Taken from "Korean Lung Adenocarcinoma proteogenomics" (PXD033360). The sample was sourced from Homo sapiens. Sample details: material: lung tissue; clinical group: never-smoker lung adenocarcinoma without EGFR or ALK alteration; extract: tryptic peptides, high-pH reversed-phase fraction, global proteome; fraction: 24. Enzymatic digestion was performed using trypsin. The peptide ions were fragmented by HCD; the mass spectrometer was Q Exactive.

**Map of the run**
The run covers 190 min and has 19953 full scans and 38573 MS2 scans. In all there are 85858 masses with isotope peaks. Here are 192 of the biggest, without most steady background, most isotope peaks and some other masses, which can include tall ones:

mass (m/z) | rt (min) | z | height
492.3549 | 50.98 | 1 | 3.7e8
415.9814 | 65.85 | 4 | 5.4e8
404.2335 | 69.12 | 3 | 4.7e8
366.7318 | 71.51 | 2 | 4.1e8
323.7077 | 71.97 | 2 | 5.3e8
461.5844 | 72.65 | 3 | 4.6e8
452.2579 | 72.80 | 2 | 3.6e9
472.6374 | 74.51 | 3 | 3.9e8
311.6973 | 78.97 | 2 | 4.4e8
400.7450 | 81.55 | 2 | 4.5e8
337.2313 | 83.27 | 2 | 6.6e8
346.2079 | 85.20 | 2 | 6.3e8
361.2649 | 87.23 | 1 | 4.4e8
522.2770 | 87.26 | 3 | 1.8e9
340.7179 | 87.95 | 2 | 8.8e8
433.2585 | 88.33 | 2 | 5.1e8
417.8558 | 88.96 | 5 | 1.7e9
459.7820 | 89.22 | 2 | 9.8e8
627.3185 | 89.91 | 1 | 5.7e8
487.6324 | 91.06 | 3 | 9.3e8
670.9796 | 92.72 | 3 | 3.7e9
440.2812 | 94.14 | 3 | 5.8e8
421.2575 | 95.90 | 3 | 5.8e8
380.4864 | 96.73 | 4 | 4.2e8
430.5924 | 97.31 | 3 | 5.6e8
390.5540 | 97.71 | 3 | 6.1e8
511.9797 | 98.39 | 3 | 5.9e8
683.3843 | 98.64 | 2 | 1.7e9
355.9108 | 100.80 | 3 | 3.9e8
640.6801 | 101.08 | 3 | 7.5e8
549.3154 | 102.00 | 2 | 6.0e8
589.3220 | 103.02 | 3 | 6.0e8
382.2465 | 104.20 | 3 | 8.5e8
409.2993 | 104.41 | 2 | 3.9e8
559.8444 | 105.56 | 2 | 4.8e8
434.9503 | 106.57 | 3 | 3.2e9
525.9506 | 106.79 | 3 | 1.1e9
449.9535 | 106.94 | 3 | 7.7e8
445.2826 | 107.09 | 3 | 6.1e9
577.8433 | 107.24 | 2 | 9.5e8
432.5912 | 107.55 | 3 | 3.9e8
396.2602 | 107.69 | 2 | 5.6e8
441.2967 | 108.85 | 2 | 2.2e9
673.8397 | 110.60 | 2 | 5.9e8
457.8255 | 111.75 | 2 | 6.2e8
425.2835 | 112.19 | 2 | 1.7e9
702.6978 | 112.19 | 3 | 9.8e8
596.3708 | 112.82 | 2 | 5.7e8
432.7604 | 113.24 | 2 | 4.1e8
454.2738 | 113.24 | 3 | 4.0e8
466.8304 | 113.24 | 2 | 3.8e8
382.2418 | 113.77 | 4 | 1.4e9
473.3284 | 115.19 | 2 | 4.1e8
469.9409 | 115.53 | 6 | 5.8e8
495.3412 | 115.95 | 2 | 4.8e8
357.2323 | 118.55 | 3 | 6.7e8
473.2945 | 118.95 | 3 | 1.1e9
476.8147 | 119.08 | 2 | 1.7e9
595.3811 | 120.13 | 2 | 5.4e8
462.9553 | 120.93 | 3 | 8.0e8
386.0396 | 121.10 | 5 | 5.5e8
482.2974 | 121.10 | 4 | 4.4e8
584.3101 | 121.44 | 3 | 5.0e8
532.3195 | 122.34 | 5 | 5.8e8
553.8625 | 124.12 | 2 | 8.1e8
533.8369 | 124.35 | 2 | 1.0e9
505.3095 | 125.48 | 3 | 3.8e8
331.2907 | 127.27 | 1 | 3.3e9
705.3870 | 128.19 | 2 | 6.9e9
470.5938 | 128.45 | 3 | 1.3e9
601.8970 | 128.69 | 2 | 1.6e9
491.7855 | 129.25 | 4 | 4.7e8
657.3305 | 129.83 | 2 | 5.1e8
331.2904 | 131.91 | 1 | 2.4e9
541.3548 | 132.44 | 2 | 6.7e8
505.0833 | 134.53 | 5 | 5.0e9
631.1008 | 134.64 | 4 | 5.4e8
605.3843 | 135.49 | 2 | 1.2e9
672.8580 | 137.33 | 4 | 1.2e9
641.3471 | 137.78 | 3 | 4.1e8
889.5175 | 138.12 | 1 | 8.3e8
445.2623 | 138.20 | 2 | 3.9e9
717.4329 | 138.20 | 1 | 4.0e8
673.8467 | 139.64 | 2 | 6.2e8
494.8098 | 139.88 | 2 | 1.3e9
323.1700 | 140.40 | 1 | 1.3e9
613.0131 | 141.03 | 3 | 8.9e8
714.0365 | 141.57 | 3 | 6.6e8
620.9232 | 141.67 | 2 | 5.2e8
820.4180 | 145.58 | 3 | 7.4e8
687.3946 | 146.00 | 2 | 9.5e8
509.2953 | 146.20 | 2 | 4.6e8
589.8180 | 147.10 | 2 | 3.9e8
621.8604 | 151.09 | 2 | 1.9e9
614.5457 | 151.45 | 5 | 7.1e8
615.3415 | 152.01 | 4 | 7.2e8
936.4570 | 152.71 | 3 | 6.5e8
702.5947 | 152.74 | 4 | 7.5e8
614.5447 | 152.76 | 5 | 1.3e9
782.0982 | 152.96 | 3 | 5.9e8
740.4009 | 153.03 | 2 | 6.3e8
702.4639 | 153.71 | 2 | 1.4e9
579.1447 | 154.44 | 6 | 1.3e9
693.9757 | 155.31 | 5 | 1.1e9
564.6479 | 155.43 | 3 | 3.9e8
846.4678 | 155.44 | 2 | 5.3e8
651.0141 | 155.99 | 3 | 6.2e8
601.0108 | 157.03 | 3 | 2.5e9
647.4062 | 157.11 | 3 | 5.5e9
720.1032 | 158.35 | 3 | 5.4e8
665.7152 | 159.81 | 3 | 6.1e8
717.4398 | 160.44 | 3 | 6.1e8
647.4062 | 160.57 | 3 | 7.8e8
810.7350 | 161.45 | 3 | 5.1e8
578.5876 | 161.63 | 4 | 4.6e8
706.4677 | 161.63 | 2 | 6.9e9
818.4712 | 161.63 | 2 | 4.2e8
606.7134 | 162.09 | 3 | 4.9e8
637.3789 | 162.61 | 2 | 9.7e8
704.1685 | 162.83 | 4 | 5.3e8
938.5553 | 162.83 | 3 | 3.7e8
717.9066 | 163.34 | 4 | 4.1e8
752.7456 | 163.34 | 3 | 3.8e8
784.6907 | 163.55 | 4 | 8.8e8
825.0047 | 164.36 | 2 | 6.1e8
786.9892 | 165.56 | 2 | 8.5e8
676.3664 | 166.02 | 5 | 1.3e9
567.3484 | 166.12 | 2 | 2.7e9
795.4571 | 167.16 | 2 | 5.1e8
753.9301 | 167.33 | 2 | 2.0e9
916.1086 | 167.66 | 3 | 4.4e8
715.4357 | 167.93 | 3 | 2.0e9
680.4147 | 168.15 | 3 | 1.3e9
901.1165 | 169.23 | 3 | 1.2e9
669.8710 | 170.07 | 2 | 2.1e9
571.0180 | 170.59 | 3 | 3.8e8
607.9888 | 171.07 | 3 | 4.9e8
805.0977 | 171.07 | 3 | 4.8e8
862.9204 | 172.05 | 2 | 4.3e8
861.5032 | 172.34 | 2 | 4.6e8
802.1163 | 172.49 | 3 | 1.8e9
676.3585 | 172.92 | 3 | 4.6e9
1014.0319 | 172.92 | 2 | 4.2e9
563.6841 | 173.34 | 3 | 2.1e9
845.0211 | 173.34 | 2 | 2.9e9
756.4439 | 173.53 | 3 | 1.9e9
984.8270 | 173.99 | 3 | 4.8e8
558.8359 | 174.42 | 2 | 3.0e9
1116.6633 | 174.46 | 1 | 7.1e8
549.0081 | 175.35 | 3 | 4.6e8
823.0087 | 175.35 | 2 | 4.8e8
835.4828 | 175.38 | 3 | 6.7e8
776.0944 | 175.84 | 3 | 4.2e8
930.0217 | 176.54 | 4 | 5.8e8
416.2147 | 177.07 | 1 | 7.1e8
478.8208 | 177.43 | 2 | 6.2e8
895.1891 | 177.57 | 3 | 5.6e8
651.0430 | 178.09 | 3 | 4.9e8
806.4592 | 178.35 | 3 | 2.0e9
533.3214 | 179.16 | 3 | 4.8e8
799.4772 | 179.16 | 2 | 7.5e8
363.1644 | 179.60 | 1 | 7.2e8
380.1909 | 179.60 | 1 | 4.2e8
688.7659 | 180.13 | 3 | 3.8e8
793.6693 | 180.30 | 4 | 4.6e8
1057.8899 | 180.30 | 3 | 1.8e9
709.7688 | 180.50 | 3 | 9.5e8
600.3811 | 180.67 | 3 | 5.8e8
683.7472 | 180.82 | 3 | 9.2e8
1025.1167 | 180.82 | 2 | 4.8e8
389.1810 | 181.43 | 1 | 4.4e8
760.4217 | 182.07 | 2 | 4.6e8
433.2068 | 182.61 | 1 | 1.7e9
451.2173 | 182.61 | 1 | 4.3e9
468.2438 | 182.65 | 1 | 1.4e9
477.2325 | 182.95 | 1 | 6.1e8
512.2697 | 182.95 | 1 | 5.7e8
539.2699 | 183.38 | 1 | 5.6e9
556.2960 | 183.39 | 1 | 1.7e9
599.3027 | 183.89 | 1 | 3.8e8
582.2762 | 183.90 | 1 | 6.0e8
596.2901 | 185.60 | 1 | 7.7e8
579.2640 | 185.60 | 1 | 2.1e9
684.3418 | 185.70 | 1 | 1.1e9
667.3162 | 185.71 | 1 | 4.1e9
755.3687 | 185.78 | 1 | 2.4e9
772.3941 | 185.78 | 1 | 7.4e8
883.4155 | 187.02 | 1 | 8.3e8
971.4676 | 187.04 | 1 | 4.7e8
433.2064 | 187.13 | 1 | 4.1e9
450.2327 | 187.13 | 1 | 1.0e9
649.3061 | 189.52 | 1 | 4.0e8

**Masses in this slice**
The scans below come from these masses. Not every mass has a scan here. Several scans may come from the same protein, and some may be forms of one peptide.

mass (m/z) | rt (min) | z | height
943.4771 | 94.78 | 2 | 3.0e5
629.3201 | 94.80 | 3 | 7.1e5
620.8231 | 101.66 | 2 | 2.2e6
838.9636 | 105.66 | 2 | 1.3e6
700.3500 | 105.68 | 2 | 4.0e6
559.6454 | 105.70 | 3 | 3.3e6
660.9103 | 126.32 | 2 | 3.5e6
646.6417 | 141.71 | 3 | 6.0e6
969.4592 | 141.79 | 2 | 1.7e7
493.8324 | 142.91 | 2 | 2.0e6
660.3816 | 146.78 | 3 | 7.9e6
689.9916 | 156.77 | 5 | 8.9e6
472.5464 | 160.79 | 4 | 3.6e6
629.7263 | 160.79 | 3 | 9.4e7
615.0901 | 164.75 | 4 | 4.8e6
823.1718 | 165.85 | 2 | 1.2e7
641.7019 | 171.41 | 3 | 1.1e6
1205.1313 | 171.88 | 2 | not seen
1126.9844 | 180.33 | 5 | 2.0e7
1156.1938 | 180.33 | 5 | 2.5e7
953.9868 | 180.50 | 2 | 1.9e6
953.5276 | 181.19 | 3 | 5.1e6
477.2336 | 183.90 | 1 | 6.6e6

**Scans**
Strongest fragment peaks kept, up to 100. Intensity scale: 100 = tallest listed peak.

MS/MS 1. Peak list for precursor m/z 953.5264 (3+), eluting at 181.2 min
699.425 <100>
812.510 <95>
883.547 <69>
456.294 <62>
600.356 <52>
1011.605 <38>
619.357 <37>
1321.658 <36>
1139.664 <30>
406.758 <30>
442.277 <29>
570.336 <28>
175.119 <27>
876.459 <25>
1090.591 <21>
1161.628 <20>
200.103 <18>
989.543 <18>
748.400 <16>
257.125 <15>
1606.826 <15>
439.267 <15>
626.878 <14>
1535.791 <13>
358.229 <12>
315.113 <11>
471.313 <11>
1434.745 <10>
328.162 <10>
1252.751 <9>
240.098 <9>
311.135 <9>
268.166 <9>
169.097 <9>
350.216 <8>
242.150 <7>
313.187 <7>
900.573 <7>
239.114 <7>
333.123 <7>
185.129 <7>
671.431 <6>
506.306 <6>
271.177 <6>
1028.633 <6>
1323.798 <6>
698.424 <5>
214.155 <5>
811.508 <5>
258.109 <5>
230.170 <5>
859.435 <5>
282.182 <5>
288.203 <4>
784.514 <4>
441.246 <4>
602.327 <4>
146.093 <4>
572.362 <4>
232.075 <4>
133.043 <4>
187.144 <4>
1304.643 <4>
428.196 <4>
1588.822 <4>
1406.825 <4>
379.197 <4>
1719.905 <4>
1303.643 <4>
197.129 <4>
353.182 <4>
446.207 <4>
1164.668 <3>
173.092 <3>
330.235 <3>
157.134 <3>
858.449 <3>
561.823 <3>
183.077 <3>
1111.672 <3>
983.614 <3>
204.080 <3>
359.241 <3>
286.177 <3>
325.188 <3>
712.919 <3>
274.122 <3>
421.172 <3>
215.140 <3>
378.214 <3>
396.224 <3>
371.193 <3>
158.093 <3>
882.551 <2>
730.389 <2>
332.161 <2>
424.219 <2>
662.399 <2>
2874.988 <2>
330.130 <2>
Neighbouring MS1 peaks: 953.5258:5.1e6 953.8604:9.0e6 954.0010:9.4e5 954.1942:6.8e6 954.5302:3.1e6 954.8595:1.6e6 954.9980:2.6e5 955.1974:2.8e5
Best match: (tmt)-QLEVLAQQIATLC(cam)ATLQEYPAIR [0.99]
From: Syntaxin-binding protein 2 (STXBP2, Q15833)
Interpreted peaks: y1 at 175.12; y2 at 288.20; y3 at 359.24; y4 at 456.29; y5 at 619.36; y6 at 748.40; y7 at 876.46; y8 at 989.54; y9 at 1090.59; y10 at 1161.63; y11 at 1321.66; y12 at 1434.75; y13 at 1535.79; y14 at 1606.83; y15 at 1719.91; b1 at 358.23; b2 at 471.31; b3 at 600.36; b4 at 699.43; b5 at 812.51; b6 at 883.55; b7 at 1011.61; b8 at 1139.66; b9 at 1252.75; y1-NH3 at 158.09; y2-NH3 at 271.18; y4-NH3 at 439.27; y5-NH3 at 602.33; y6-H2O at 730.39; y7-H2O at 858.45; y7-NH3 at 859.44; y11-H2O at 1303.64; y11-NH3 at 1304.64; y14-H2O at 1588.82; b11-H2O at 1406.83; a1 at 330.24; a3 at 572.36; a4 at 671.43; a5 at 784.51; a7 at 983.61; a8 at 1111.67; internal LA-CO at 157.13; internal PA at 169.10; internal AT at 173.09; internal LA at 185.13; internal TL-CO at 187.14; internal TL-H2O at 197.13; internal AQ at 200.10; internal C(cam)A-CO at 204.08; internal QI-CO at 214.16; internal TL at 215.14; internal C(cam)A at 232.08; internal QE-H2O at 240.10; internal QI at 242.15; internal QQ at 257.13; internal QE at 258.11; internal IAT-H2O at 268.17; internal LC(cam) at 274.12; internal PAI at 282.18; internal IAT at 286.18; internal LAQ at 313.19; internal C(cam)AT-H2O at 315.11; internal AQQ at 328.16; internal YPA at 332.16; internal C(cam)AT at 333.12; internal LQE-H2O at 353.18; internal LQE at 371.19; internal QEY at 421.17; internal LAQQ at 441.25; internal ATLC(cam) at 446.21; imm(C(cam)) at 133.04; intact tag at 230.17

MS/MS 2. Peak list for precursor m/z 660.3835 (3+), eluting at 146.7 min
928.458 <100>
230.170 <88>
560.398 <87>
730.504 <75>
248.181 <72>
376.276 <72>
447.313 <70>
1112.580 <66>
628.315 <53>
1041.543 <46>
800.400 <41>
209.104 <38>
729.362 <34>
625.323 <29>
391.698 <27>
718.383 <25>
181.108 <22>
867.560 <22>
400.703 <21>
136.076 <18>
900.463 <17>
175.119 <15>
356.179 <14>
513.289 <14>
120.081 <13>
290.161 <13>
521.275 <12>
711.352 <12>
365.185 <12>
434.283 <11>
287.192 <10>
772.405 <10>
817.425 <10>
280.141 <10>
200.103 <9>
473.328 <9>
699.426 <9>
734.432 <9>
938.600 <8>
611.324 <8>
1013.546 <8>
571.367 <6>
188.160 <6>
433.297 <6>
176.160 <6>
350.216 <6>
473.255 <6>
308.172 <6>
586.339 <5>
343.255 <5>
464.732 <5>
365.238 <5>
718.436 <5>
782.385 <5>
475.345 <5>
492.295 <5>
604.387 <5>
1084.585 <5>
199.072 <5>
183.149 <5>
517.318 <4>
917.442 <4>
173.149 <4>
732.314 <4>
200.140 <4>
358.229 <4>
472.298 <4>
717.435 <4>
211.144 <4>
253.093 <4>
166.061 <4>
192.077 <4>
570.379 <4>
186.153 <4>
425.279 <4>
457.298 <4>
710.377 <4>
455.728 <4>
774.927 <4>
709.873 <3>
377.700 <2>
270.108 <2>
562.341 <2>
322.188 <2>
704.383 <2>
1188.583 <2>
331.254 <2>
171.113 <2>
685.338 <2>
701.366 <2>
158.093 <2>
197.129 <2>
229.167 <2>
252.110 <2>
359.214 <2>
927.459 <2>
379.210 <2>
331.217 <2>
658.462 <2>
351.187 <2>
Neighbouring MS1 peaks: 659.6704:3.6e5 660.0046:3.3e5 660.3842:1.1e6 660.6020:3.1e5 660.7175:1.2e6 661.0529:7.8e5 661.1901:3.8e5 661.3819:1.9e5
Best match: (tmt)-GPEDTAQLAHAVLAK(tmt) [0.99]
From: Syntaxin-binding protein 2 (STXBP2, Q15833)
Interpreted peaks: y1 at 376.28; y2 at 447.31; y3 at 560.40; y5 at 730.50; y6 at 867.56; y6^2 at 434.28; y7 at 938.60; b1 at 287.19; b3 at 513.29; b4 at 628.32; b5 at 729.36; b6 at 800.40; b7 at 928.46; b8 at 1041.54; b9 at 1112.58; b10^2 at 625.32; b12^2 at 710.38; b5-H2O at 711.35; b6-H2O at 782.39; b12-H2O^2 at 701.37; a6 at 772.41; a7 at 900.46; a8 at 1013.55; a9 at 1084.59; internal AV at 171.11; internal AH-CO at 181.11; internal AQ at 200.10; internal AH at 209.10; internal AHA at 280.14; internal HAV at 308.17; internal LAH at 322.19; internal AHAV at 379.21; intact tag at 230.17

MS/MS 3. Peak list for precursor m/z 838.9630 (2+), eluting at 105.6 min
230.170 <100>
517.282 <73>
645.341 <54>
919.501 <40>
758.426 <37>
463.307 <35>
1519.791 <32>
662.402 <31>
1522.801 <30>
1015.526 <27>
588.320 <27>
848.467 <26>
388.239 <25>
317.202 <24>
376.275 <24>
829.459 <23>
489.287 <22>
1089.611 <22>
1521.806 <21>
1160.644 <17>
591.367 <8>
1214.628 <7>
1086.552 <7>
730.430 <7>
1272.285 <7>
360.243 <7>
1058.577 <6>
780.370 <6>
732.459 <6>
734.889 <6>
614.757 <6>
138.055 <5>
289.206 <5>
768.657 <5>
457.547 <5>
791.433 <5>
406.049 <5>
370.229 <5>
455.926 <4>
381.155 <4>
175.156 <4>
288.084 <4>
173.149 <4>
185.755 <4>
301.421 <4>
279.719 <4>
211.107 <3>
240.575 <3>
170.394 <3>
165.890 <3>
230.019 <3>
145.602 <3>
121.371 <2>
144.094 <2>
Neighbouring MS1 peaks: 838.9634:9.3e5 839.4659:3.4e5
Best match: (tmt)-SAEAGIAGEAQSK(tmt) [0.99]
From: ATP-dependent RNA helicase DHX29 (DHX29, Q7Z478)
Interpreted peaks: y1 at 376.28; y2 at 463.31; y3 at 591.37; y4 at 662.40; y6 at 848.47; y7 at 919.50; y9 at 1089.61; y10 at 1160.64; b1 at 317.20; b2 at 388.24; b3 at 517.28; b4 at 588.32; b5 at 645.34; b6 at 758.43; b7 at 829.46; b9 at 1015.53; b10 at 1086.55; b11 at 1214.63; b2-H2O at 370.23; a1 at 289.21; a2 at 360.24; a3 at 489.29; a6 at 730.43; intact tag at 230.17

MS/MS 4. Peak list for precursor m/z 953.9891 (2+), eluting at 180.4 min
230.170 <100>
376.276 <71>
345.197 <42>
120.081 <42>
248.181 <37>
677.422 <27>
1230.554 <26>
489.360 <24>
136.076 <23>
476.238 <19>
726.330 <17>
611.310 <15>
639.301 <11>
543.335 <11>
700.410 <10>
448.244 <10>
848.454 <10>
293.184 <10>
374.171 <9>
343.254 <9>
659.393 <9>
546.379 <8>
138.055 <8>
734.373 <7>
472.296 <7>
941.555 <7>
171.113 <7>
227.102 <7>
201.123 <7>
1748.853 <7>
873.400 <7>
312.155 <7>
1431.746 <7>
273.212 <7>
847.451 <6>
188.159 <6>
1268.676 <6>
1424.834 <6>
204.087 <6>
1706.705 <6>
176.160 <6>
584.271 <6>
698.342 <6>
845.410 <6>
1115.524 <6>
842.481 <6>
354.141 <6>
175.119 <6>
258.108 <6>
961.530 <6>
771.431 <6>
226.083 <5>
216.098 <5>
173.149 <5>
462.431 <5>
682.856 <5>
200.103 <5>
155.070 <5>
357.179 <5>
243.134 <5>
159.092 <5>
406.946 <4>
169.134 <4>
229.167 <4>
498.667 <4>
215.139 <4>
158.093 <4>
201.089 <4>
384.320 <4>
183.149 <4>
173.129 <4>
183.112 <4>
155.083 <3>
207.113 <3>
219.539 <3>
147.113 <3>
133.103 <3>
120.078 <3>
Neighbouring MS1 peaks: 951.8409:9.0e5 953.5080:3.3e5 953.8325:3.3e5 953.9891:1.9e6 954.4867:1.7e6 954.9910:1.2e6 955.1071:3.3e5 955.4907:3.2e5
Best match: (tmt)-DMYSFLEDMGLK(tmt) [0.99]
From: Alpha-2-macroglobulin (A2M, P01023)
Interpreted peaks: y1 at 376.28; y2 at 489.36; y3 at 546.38; y4 at 677.42; y9 at 1268.68; y10 at 1431.75; b1 at 345.20; b2 at 476.24; b3 at 639.30; b4 at 726.33; b5 at 873.40; b7 at 1115.52; b8 at 1230.55; a2 at 448.24; a3 at 611.31; a4 at 698.34; a5 at 845.41; internal GL at 171.11; internal LE-CO at 215.14; internal LE at 243.13; imm(F) at 120.08; imm(Y) at 136.08; intact tag at 230.17

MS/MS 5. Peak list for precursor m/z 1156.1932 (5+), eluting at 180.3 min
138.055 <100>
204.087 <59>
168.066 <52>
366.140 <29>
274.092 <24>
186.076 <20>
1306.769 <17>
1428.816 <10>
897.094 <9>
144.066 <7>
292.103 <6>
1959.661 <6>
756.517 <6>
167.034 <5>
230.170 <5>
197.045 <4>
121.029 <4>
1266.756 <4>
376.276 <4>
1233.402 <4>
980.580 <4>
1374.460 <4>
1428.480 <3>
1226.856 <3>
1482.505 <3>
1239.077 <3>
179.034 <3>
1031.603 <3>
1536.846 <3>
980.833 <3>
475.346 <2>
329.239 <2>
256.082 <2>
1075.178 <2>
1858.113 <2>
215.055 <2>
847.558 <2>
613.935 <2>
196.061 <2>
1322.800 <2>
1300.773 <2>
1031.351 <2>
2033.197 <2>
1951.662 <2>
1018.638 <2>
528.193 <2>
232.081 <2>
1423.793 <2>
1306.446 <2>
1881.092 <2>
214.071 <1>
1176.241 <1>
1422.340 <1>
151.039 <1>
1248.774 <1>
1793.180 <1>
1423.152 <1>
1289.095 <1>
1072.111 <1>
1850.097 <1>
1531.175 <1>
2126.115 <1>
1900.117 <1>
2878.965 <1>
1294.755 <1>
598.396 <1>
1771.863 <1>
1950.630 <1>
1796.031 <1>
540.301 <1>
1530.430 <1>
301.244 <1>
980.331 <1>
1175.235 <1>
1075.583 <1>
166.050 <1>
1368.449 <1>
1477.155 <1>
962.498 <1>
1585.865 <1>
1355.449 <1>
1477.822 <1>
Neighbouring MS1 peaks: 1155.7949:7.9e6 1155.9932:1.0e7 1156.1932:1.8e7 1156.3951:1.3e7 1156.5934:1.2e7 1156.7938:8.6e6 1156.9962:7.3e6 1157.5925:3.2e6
Best match: (tmt)-VSN(HexNAc4Hex5Fuc1NeuAc1)QTLSLFFTVLQDVPVRDLK(tmt)PAIVK(tmt) at M+2 [0.90]
From: Alpha-2-macroglobulin (A2M, P01023)
Interpreted peaks: y1 at 376.28; y2 at 475.35; y5 at 756.52; y7 at 1226.86; y7^2 at 613.94; y11^2 at 847.56; y12 at 1793.18; y12^2 at 897.09; y12^3 at 598.40; y14^2 at 1018.64; y15^2 at 1075.18; y17^2 at 1175.24; y18^2 at 1248.77; b1 at 329.24; a1 at 301.24; HexNAc fragment oxonium at 138.06; HexNAc fragment oxonium at 144.07; HexNAc-2H2O oxonium at 168.07; HexNAc-H2O oxonium at 186.08; HexNAc oxonium at 204.09; NeuAc-H2O oxonium at 274.09; NeuAc oxonium at 292.10; HexHexNAc oxonium at 366.14; Hex2HexNAc oxonium at 528.19; Y1^4 at 980.33; Y0^3 at 1239.08; Y1^3 at 1306.77; Y1+Fuc^3 at 1355.45; Y2^3 at 1374.46; Y2+Fuc^3 at 1423.15; Y3^3 at 1428.48; Y4^3 at 1482.51; Y0^2 at 1858.11; Y1^2 at 1959.66; intact tag at 230.17; Y1^4 iso1 at 980.58; Y1^4 iso2 at 980.83; Y3^3 iso1 at 1428.82

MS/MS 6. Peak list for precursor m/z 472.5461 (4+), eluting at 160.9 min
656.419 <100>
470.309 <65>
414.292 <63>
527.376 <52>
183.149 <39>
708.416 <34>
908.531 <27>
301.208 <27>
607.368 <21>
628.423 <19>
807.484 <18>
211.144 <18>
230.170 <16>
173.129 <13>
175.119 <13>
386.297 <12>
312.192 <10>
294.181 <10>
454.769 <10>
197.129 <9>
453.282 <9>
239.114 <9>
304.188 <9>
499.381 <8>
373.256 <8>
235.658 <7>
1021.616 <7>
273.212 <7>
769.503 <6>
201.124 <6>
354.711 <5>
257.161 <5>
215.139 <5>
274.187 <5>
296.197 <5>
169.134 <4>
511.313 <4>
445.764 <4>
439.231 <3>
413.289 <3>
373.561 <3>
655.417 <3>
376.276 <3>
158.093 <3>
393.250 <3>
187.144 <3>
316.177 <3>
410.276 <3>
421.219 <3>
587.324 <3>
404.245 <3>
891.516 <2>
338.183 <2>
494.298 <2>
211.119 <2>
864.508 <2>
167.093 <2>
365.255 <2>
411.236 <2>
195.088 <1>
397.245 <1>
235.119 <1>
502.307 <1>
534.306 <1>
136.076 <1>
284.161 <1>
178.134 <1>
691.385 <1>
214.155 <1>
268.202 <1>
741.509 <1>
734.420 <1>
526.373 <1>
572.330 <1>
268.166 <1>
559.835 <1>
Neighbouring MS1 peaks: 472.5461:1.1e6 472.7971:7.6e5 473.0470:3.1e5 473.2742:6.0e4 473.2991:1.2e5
Best match: (tmt)-ALLEIPLTVTHPVVR [0.99]
From: Alpha-2-macroglobulin (A2M, P01023)
Interpreted peaks: y1 at 175.12; y2 at 274.19; y3 at 373.26; y4 at 470.31; y4^2 at 235.66; y5 at 607.37; y5^2 at 304.19; y6 at 708.42; y6^2 at 354.71; y7 at 807.48; y7^2 at 404.25; y8 at 908.53; y8^2 at 454.77; y9 at 1021.62; y9^2 at 511.31; y10^2 at 559.84; y10^3 at 373.56; b1 at 301.21; b2 at 414.29; b3 at 527.38; b4 at 656.42; b5 at 769.50; y1-NH3 at 158.09; y2-NH3 at 257.16; y4-NH3 at 453.28; y6-NH3 at 691.39; y8-H2O^2 at 445.76; y9-H2O^2 at 502.31; a1 at 273.21; a2 at 386.30; a3 at 499.38; a4 at 628.42; a5 at 741.51; internal PV-CO at 169.13; internal TV-CO at 173.13; internal IP-CO at 183.15; internal LT-CO at 187.14; internal PV at 197.13; internal TV at 201.12; internal TH-CO at 211.12; internal IP at 211.14; internal LT at 215.14; internal HP at 235.12; internal TH at 239.11; internal PLT-H2O at 294.18; internal PVV at 296.20; internal PLT at 312.19; internal VTH at 338.18; internal TVTH at 439.23; intact tag at 230.17

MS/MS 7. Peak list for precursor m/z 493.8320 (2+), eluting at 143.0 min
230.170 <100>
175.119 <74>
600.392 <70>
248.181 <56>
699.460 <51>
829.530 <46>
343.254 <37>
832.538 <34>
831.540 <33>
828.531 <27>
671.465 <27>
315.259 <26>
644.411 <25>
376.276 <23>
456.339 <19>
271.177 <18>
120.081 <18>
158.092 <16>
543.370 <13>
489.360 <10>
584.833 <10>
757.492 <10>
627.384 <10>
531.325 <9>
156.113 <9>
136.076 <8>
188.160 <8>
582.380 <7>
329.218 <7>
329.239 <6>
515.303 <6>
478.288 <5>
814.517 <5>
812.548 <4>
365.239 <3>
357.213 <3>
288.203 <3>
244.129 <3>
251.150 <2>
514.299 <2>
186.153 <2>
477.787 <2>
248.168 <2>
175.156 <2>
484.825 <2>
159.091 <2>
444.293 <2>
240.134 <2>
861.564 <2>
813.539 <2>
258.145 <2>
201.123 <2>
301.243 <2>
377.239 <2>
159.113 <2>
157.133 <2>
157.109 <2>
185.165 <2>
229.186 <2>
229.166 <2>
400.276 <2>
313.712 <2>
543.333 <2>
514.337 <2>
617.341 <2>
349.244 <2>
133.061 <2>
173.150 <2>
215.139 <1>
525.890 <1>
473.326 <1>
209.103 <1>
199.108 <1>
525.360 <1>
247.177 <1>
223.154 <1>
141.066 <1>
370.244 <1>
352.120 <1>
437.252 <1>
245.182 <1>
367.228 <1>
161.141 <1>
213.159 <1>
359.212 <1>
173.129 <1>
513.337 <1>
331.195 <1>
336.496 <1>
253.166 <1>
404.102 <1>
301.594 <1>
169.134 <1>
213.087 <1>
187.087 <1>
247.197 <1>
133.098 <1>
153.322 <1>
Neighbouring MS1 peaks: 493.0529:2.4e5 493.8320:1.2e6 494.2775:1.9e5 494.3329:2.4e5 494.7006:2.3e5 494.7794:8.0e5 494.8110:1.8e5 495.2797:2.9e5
Best match: (tmt)-ILSGVIR [0.98]
From: Syntaxin-binding protein 2 (STXBP2, Q15833)
Interpreted peaks: y1 at 175.12; y2 at 288.20; y4 at 444.29; y5 at 531.33; y6 at 644.41; b1 at 343.25; b2 at 456.34; b3 at 543.37; b4 at 600.39; b5 at 699.46; b6 at 812.55; y1-H2O at 157.11; y1-NH3 at 158.09; y2-NH3 at 271.18; y3-NH3 at 370.24; y5-NH3 at 514.30; y6-NH3 at 627.38; b3-H2O at 525.36; b4-H2O at 582.38; a1 at 315.26; a5 at 671.47; precursor-H2O^2 at 484.83; internal LS-CO at 173.13; internal VI-CO at 185.17; internal LS at 201.12; internal VI at 213.16; internal LSG-H2O at 240.13; internal SGV at 244.13; internal LSG at 258.15; internal LSGV at 357.21; intact tag at 230.17

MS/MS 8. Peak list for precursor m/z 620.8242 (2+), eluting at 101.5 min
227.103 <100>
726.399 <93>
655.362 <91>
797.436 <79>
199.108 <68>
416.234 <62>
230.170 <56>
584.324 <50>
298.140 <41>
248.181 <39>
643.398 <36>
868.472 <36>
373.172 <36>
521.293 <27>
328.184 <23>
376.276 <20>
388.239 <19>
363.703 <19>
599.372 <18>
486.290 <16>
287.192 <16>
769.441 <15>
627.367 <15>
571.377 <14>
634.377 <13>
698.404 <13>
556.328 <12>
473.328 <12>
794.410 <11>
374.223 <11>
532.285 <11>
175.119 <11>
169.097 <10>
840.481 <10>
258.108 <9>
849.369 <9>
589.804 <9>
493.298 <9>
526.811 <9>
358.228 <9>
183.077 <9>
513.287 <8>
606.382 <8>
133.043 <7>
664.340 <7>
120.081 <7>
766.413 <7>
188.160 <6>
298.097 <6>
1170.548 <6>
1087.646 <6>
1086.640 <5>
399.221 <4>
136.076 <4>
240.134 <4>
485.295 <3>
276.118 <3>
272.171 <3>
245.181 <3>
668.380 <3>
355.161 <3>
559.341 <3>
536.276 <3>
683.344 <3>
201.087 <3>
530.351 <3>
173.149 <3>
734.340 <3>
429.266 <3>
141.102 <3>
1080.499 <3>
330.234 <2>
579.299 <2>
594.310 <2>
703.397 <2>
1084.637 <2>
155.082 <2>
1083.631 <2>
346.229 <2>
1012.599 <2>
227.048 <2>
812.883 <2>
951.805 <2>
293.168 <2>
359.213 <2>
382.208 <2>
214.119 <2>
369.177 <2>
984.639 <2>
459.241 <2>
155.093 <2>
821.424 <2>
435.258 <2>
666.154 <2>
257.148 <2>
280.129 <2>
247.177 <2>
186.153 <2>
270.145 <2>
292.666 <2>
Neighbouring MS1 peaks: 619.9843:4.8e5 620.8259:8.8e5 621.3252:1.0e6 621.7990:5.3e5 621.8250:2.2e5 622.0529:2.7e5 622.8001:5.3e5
Best match: (tmt)-GEPAAAAAPEAG [0.99]
From: Myristoylated alanine-rich C-kinase substrate (MARCKS, P29966)
Interpreted peaks: y3 at 276.12; y4 at 373.17; b1 at 287.19; b2 at 416.23; b3 at 513.29; b4 at 584.32; b5 at 655.36; b6 at 726.40; b7 at 797.44; b8 at 868.47; y3-H2O at 258.11; y4-H2O at 355.16; a2 at 388.24; a3 at 485.30; a4 at 556.33; a5 at 627.37; a6 at 698.40; a7 at 769.44; a8 at 840.48; internal AAA at 214.12; internal PAA at 240.13; internal EPA-H2O at 280.13; internal EPA at 298.14; internal EPAA at 369.18; internal PAAAA at 382.21; intact tag at 230.17

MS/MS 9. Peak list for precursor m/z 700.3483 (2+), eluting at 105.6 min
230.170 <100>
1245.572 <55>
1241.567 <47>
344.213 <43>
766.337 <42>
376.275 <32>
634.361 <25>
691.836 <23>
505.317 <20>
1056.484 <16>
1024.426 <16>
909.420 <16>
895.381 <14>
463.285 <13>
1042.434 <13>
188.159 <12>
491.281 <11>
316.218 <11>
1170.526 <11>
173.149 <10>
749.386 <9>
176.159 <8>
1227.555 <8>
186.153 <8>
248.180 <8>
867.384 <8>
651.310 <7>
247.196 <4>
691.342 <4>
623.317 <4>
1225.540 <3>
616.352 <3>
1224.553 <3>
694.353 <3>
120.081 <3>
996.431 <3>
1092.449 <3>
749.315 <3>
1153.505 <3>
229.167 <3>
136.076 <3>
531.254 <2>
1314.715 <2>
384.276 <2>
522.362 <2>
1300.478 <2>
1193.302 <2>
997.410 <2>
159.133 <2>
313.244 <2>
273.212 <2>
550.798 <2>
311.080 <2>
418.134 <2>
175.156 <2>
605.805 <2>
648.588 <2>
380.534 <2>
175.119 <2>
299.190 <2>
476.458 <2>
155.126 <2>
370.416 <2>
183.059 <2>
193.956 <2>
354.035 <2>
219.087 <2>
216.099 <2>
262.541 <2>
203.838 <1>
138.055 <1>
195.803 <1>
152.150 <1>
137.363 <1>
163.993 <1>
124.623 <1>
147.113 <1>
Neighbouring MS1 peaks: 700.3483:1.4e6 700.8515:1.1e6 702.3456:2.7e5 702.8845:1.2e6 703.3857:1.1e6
Best match: (tmt)-NFC(cam)DEEK(tmt) [0.99]
From: Transmembrane 9 superfamily member 2 (TM9SF2, Q99805)
Interpreted peaks: y1 at 376.28; y2 at 505.32; y3 at 634.36; y4 at 749.39; y5 at 909.42; y6 at 1056.48; b1 at 344.21; b2 at 491.28; b3 at 651.31; b4 at 766.34; b5 at 895.38; b6 at 1024.43; y3-H2O at 616.35; b4-NH3 at 749.32; a1 at 316.22; a2 at 463.29; a3 at 623.32; a5 at 867.38; a6 at 996.43; precursor-H2O^2 at 691.34; precursor-NH3^2 at 691.84; imm(F) at 120.08; intact tag at 230.17

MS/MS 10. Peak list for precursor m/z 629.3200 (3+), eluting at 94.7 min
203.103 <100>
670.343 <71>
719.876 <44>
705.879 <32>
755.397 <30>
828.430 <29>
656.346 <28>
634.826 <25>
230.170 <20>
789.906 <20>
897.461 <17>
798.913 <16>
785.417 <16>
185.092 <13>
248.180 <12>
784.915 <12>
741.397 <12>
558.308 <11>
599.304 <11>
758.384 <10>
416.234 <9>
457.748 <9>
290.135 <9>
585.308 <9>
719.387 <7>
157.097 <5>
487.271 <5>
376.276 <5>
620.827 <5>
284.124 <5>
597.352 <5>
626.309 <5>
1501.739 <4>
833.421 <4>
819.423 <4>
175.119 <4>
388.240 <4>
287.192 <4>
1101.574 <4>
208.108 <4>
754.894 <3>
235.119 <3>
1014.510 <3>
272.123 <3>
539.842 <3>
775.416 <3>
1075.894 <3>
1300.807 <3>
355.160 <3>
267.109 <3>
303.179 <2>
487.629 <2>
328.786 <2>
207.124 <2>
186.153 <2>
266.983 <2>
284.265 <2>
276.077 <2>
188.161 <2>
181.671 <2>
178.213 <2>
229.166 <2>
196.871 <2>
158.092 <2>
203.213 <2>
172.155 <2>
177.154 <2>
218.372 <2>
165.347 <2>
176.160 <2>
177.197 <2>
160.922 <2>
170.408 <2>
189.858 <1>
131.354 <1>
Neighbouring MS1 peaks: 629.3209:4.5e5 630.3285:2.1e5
Best match: (tmt)-GEAAAERPGEAAVASSPS [0.99]
From: Myristoylated alanine-rich C-kinase substrate (MARCKS, P29966)
Interpreted peaks: y2 at 203.10; y3 at 290.14; b1 at 287.19; b2 at 416.23; b3 at 487.27; b4 at 558.31; b6 at 758.38; b7^2 at 457.75; b10^2 at 599.30; b11^2 at 634.83; b12^2 at 670.34; b13^2 at 719.88; b14^2 at 755.40; b15^2 at 798.91; y2-H2O at 185.09; y3-H2O at 272.12; b7-NH3 at 897.46; b11-NH3^2 at 626.31; b15-H2O^2 at 789.91; b16-H2O^2 at 833.42; a2 at 388.24; internal PGE at 284.12; internal PGEA at 355.16; intact tag at 230.17

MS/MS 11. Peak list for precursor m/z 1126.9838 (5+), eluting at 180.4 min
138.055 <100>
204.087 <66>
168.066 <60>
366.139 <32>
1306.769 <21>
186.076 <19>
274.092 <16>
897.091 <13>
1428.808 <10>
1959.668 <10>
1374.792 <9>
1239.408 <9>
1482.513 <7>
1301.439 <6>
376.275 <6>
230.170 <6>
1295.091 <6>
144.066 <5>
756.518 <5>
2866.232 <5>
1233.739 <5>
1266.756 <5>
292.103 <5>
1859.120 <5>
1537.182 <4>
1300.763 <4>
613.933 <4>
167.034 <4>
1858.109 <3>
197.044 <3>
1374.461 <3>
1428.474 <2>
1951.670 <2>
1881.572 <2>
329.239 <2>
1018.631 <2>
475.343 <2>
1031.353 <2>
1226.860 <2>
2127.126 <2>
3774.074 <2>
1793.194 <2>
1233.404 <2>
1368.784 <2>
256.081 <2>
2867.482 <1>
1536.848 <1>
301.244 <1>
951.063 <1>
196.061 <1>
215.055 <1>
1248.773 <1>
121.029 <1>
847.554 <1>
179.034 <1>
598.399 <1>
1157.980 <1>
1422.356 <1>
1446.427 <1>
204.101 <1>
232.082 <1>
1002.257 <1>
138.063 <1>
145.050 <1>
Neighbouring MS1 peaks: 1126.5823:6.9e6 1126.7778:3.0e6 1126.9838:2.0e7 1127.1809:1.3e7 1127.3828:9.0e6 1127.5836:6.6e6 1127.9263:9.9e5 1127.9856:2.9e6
Best match: (tmt)-VSN(HexNAc4Hex5NeuAc1)QTLSLFFTVLQDVPVRDLK(tmt)PAIVK(tmt) at M+2 [0.90]
From: Alpha-2-macroglobulin (A2M, P01023)
Interpreted peaks: y1 at 376.28; y2 at 475.34; y5 at 756.52; y7 at 1226.86; y7^2 at 613.93; y11^2 at 847.55; y12 at 1793.19; y12^2 at 897.09; y12^3 at 598.40; y14^2 at 1018.63; y18^2 at 1248.77; y21^2 at 1422.36; b1 at 329.24; a1 at 301.24; HexNAc fragment oxonium at 138.06; HexNAc fragment oxonium at 144.07; HexNAc-2H2O oxonium at 168.07; HexNAc-H2O oxonium at 186.08; HexNAc oxonium at 204.09; NeuAc-H2O oxonium at 274.09; NeuAc oxonium at 292.10; HexHexNAc oxonium at 366.14; Y1^3 at 1306.77; Y2^3 at 1374.46; Y3^3 at 1428.47; Y4^3 at 1482.51; Y0^2 at 1858.11; Y1^2 at 1959.67; intact tag at 230.17; Y2^3 iso1 at 1374.79; Y3^3 iso1 at 1428.81

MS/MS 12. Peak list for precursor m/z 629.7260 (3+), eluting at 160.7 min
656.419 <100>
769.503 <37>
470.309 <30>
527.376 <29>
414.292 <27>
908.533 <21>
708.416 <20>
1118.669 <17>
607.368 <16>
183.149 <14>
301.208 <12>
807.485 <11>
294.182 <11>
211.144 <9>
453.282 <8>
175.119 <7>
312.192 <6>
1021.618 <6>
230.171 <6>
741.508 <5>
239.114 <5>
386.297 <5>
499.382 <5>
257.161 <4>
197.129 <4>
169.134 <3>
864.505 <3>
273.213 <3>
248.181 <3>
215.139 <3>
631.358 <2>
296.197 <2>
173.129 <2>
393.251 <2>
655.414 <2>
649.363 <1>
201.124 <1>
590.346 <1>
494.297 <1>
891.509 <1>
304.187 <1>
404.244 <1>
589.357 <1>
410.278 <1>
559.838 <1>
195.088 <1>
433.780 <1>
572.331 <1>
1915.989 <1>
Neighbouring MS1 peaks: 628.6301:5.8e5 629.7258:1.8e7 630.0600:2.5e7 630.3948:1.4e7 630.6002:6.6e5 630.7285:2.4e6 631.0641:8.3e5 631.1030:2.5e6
Same neutral mass as scan 6, in a different charge state and at about the same time. The peaks in common include scan 6's y5, y5^2, y6, y7, y7^2, y8, y9 and y10^2.
Best match: (tmt)-ALLEIPLTVTHPVVR [0.99]
From: Alpha-2-macroglobulin (A2M, P01023)
Interpreted peaks: y1 at 175.12; y4 at 470.31; y5 at 607.37; y5^2 at 304.19; y6 at 708.42; y7 at 807.49; y7^2 at 404.24; y8 at 908.53; y9 at 1021.62; y10 at 1118.67; y10^2 at 559.84; b1 at 301.21; b2 at 414.29; b3 at 527.38; b4 at 656.42; b5 at 769.50; y2-NH3 at 257.16; y4-NH3 at 453.28; y5-NH3 at 590.35; y8-NH3 at 891.51; a1 at 273.21; a2 at 386.30; a3 at 499.38; a5 at 741.51; internal PV-CO at 169.13; internal TV-CO at 173.13; internal IP-CO at 183.15; internal PV at 197.13; internal TV at 201.12; internal IP at 211.14; internal LT at 215.14; internal TH at 239.11; internal PLT-H2O at 294.18; internal PVV at 296.20; internal PLT at 312.19; internal PLTVTH at 649.36; intact tag at 230.17

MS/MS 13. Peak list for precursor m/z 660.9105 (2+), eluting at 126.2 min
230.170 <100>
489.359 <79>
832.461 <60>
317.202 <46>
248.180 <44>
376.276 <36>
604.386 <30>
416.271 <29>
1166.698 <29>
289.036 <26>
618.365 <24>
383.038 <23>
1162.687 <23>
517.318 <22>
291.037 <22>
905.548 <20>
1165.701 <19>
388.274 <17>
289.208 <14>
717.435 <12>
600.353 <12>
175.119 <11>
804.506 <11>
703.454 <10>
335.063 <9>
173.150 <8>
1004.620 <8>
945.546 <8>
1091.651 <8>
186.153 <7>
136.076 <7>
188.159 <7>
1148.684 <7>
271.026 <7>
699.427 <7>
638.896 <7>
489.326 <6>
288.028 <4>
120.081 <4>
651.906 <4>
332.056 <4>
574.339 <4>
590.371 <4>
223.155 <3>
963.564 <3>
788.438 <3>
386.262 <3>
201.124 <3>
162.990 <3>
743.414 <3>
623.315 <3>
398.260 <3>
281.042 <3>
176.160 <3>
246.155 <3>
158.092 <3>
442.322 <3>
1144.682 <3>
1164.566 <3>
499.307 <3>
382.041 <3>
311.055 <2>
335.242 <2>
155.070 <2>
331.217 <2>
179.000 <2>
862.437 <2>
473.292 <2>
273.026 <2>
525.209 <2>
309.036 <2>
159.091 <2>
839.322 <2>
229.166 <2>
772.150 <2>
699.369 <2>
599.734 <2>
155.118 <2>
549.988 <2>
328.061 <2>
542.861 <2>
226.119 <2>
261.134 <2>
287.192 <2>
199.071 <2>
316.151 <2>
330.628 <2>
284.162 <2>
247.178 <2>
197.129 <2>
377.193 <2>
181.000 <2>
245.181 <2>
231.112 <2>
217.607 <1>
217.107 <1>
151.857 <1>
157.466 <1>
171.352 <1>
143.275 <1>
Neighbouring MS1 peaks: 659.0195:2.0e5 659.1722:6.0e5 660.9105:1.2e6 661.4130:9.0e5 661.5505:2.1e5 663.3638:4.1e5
Best match: (tmt)-SVTTVDLK(tmt) [0.99]
From: Chloride intracellular channel protein 4 (CLIC4, Q9Y696)
Interpreted peaks: y1 at 376.28; y2 at 489.36; y3 at 604.39; y4 at 703.45; y5 at 804.51; y6 at 905.55; y7 at 1004.62; b1 at 317.20; b2 at 416.27; b3 at 517.32; b4 at 618.37; b5 at 717.44; b6 at 832.46; b7 at 945.55; b2-H2O at 398.26; b3-H2O at 499.31; b4-H2O at 600.35; b5-H2O at 699.43; a1 at 289.21; a2 at 388.27; a3 at 489.33; a4 at 590.37; precursor-H2O^2 at 651.91; internal VT at 201.12; internal TVD at 316.15; intact tag at 230.17

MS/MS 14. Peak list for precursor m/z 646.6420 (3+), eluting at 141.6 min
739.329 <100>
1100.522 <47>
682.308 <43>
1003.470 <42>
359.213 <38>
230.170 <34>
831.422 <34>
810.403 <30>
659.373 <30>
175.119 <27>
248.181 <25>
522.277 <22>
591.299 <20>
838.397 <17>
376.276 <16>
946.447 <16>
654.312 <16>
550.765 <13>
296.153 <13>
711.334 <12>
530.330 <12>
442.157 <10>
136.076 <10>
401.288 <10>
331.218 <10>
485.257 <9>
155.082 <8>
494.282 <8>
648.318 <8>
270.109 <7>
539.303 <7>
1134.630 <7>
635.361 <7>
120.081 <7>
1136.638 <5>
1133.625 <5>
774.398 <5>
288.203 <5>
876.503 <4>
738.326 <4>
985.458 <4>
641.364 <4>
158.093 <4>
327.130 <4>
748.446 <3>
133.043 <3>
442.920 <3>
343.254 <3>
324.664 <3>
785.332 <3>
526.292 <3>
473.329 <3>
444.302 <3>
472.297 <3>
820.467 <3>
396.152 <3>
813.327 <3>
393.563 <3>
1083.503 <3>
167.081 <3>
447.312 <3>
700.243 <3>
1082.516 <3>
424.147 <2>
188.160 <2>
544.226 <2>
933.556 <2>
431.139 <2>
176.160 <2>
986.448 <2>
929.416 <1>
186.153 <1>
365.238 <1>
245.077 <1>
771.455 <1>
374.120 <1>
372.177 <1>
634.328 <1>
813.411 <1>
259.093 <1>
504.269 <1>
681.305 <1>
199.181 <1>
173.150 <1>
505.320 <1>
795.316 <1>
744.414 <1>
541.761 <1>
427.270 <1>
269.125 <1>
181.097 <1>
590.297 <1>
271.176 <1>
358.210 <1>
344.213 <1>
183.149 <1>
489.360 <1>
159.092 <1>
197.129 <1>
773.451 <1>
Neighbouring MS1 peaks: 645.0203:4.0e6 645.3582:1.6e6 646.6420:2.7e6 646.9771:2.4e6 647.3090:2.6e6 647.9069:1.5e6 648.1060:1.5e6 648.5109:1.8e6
Best match: (tmt)-EYC(cam)GVPGDGDEELLR [0.99]
From: Protein AMBP (AMBP, P02760)
Interpreted peaks: y1 at 175.12; y2 at 288.20; y3 at 401.29; y4 at 530.33; y5 at 659.37; y6 at 774.40; y7 at 831.42; y8 at 946.45; y9 at 1003.47; y10 at 1100.52; y10^2 at 550.77; b1 at 359.21; b2 at 522.28; b3 at 682.31; b4 at 739.33; b5 at 838.40; y1-NH3 at 158.09; y2-NH3 at 271.18; y5-H2O at 641.36; y7-H2O at 813.41; y8-NH3 at 929.42; y9-H2O at 985.46; y9-NH3 at 986.45; y10-H2O at 1082.52; y10-NH3 at 1083.50; y10-H2O^2 at 541.76; y11-H2O^2 at 591.30; b2-H2O at 504.27; a1 at 331.22; a2 at 494.28; a3 at 654.31; a4 at 711.33; a5 at 810.40; internal PG at 155.08; internal VP at 197.13; internal DE at 245.08; internal EE at 259.09; internal PGD at 270.11; internal PGDG at 327.13; internal EEL at 372.18; internal DEE at 374.12; internal GDEE at 431.14; internal PGDGD at 442.16; imm(C(cam)) at 133.04; imm(Y) at 136.08; intact tag at 230.17

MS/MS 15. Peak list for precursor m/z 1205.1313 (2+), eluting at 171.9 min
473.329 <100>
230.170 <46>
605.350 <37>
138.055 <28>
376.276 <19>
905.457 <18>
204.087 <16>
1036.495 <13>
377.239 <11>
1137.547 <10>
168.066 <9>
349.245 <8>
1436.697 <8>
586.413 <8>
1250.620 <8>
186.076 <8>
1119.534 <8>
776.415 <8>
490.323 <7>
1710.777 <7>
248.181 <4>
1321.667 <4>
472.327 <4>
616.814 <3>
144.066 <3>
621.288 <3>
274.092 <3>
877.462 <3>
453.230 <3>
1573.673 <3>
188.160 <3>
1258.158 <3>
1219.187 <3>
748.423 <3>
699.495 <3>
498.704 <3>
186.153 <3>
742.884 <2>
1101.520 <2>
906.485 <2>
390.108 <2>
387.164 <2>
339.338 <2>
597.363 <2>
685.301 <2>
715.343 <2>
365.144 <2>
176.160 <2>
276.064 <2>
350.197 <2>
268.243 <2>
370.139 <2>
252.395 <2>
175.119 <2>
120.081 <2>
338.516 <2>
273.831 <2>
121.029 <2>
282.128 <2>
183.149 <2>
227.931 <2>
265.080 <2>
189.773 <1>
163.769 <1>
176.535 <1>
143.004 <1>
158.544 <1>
Best match: (tmt)-FLDGNEMTLADC(cam)NLLPK(tmt) [0.99]
From: Chloride intracellular channel protein 4 (CLIC4, Q9Y696)
Interpreted peaks: y1 at 376.28; y2 at 473.33; y3 at 586.41; y4 at 699.50; b1 at 377.24; b2 at 490.32; b3 at 605.35; b5 at 776.42; b6 at 905.46; b7 at 1036.50; b8 at 1137.55; b9 at 1250.62; b10 at 1321.67; b11 at 1436.70; b13 at 1710.78; b8-H2O at 1119.53; a1 at 349.25; a5 at 748.42; a6 at 877.46; internal DC(cam) at 276.06; internal DC(cam)N at 390.11; imm(F) at 120.08; intact tag at 230.17

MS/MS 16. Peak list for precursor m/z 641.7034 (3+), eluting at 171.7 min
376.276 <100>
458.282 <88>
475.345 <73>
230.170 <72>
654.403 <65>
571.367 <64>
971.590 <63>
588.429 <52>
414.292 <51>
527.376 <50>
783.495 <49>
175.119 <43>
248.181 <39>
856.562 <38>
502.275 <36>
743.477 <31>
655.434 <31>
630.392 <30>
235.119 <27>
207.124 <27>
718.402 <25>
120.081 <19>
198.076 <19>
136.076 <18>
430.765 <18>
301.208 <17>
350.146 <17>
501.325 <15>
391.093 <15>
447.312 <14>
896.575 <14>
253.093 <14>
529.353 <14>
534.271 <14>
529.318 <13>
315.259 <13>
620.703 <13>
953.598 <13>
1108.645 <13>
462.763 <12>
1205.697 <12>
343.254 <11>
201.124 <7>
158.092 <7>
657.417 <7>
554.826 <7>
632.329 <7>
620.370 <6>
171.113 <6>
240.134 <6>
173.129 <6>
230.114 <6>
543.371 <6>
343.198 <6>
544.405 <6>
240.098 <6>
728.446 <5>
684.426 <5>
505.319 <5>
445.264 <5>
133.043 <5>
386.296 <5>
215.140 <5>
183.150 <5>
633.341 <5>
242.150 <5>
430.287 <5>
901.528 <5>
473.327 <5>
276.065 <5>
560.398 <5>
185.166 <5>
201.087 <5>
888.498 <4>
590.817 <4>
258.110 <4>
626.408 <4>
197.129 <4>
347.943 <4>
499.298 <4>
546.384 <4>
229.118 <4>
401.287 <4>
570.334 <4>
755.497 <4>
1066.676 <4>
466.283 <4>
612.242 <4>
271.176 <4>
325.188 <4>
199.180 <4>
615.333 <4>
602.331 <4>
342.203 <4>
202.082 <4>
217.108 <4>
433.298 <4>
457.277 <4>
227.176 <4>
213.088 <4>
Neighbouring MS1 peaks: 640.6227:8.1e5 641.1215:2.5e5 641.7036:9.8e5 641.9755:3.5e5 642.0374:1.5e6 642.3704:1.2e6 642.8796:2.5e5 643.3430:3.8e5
Best match: (tmt)-IDLM(ox)PHDLITQLLR [0.99]
From: Gamma-tubulin complex component 2 (TUBGCP2, Q9BSJ2)
Interpreted peaks: y1 at 175.12; y3 at 401.29; y4 at 529.35; y5 at 630.39; y6 at 743.48; y7 at 856.56; y8 at 971.59; y9 at 1108.65; y9^2 at 554.83; y10 at 1205.70; b1 at 343.25; b2 at 458.28; b3 at 571.37; b4 at 718.40; b7^2 at 534.27; b8^2 at 590.82; y1-NH3 at 158.09; y2-NH3 at 271.18; b4-CH4SO at 654.40; a1 at 315.26; a2 at 430.29; a3 at 543.37; precursor-CH4SO^3 at 620.37; internal ITQ-H2O at 325.19; internal DLI at 342.20; internal ITQ at 343.20; internal PHD at 350.15; intact tag at 230.17; precursor-CH4SO^3 iso1 at 620.70

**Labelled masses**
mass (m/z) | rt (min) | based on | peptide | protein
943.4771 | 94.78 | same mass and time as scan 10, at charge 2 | (tmt)-GEAAAERPGEAAVASSPS | MARCKS
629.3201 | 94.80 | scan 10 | (tmt)-GEAAAERPGEAAVASSPS | MARCKS
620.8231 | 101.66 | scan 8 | (tmt)-GEPAAAAAPEAG | MARCKS
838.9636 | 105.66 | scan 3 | (tmt)-SAEAGIAGEAQSK(tmt) | DHX29
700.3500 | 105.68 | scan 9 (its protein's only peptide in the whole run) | (tmt)-NFC(cam)DEEK(tmt) | TM9SF2 (rests on one peptide)
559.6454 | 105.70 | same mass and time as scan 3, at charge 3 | (tmt)-SAEAGIAGEAQSK(tmt) | DHX29
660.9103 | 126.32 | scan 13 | (tmt)-SVTTVDLK(tmt) | CLIC4
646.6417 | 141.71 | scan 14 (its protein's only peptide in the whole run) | (tmt)-EYC(cam)GVPGDGDEELLR | AMBP (rests on one peptide)
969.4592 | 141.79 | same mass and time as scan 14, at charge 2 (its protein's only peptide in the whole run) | (tmt)-EYC(cam)GVPGDGDEELLR | AMBP (rests on one peptide)
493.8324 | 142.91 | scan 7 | (tmt)-ILSGVIR | STXBP2
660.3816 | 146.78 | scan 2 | (tmt)-GPEDTAQLAHAVLAK(tmt) | STXBP2
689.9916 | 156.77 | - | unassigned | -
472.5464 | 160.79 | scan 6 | (tmt)-ALLEIPLTVTHPVVR | A2M
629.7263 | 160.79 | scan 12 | (tmt)-ALLEIPLTVTHPVVR | A2M
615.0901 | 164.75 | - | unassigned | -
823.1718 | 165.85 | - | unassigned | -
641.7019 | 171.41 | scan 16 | (tmt)-IDLM(ox)PHDLITQLLR | TUBGCP2
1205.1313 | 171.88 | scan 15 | (tmt)-FLDGNEMTLADC(cam)NLLPK(tmt) | CLIC4
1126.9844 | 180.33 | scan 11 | (tmt)-VSN(HexNAc4Hex5NeuAc1)QTLSLFFTVLQDVPVRDLK(tmt)PAIVK(tmt) at M+2 | A2M
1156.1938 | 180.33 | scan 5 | (tmt)-VSN(HexNAc4Hex5Fuc1NeuAc1)QTLSLFFTVLQDVPVRDLK(tmt)PAIVK(tmt) at M+2 | A2M
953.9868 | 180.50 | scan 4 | (tmt)-DMYSFLEDMGLK(tmt) | A2M
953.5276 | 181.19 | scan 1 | (tmt)-QLEVLAQQIATLC(cam)ATLQEYPAIR | STXBP2
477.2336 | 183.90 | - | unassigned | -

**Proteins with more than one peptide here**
- Scans 1, 2 and 7: 3 peptides of Syntaxin-binding protein 2 (STXBP2, Q15833). These scans cover residues 14-20, 168-190 and 194-208 of its 593 residues.
- Scans 4, 5, 6, 11 and 12: 3 peptides of Alpha-2-macroglobulin (A2M, P01023). These scans cover residues 665-676, 1108-1122 and 1422-1448 of its 1474 residues.
- Scans 8 and 10: 2 peptides of Myristoylated alanine-rich C-kinase substrate (MARCKS, P29966). These scans cover residues 12-29 and 88-99 of its 332 residues.
- Scans 13 and 15: 2 peptides of Chloride intracellular channel protein 4 (CLIC4, Q9Y696). These scans cover residues 53-60 and 178-194 of its 253 residues.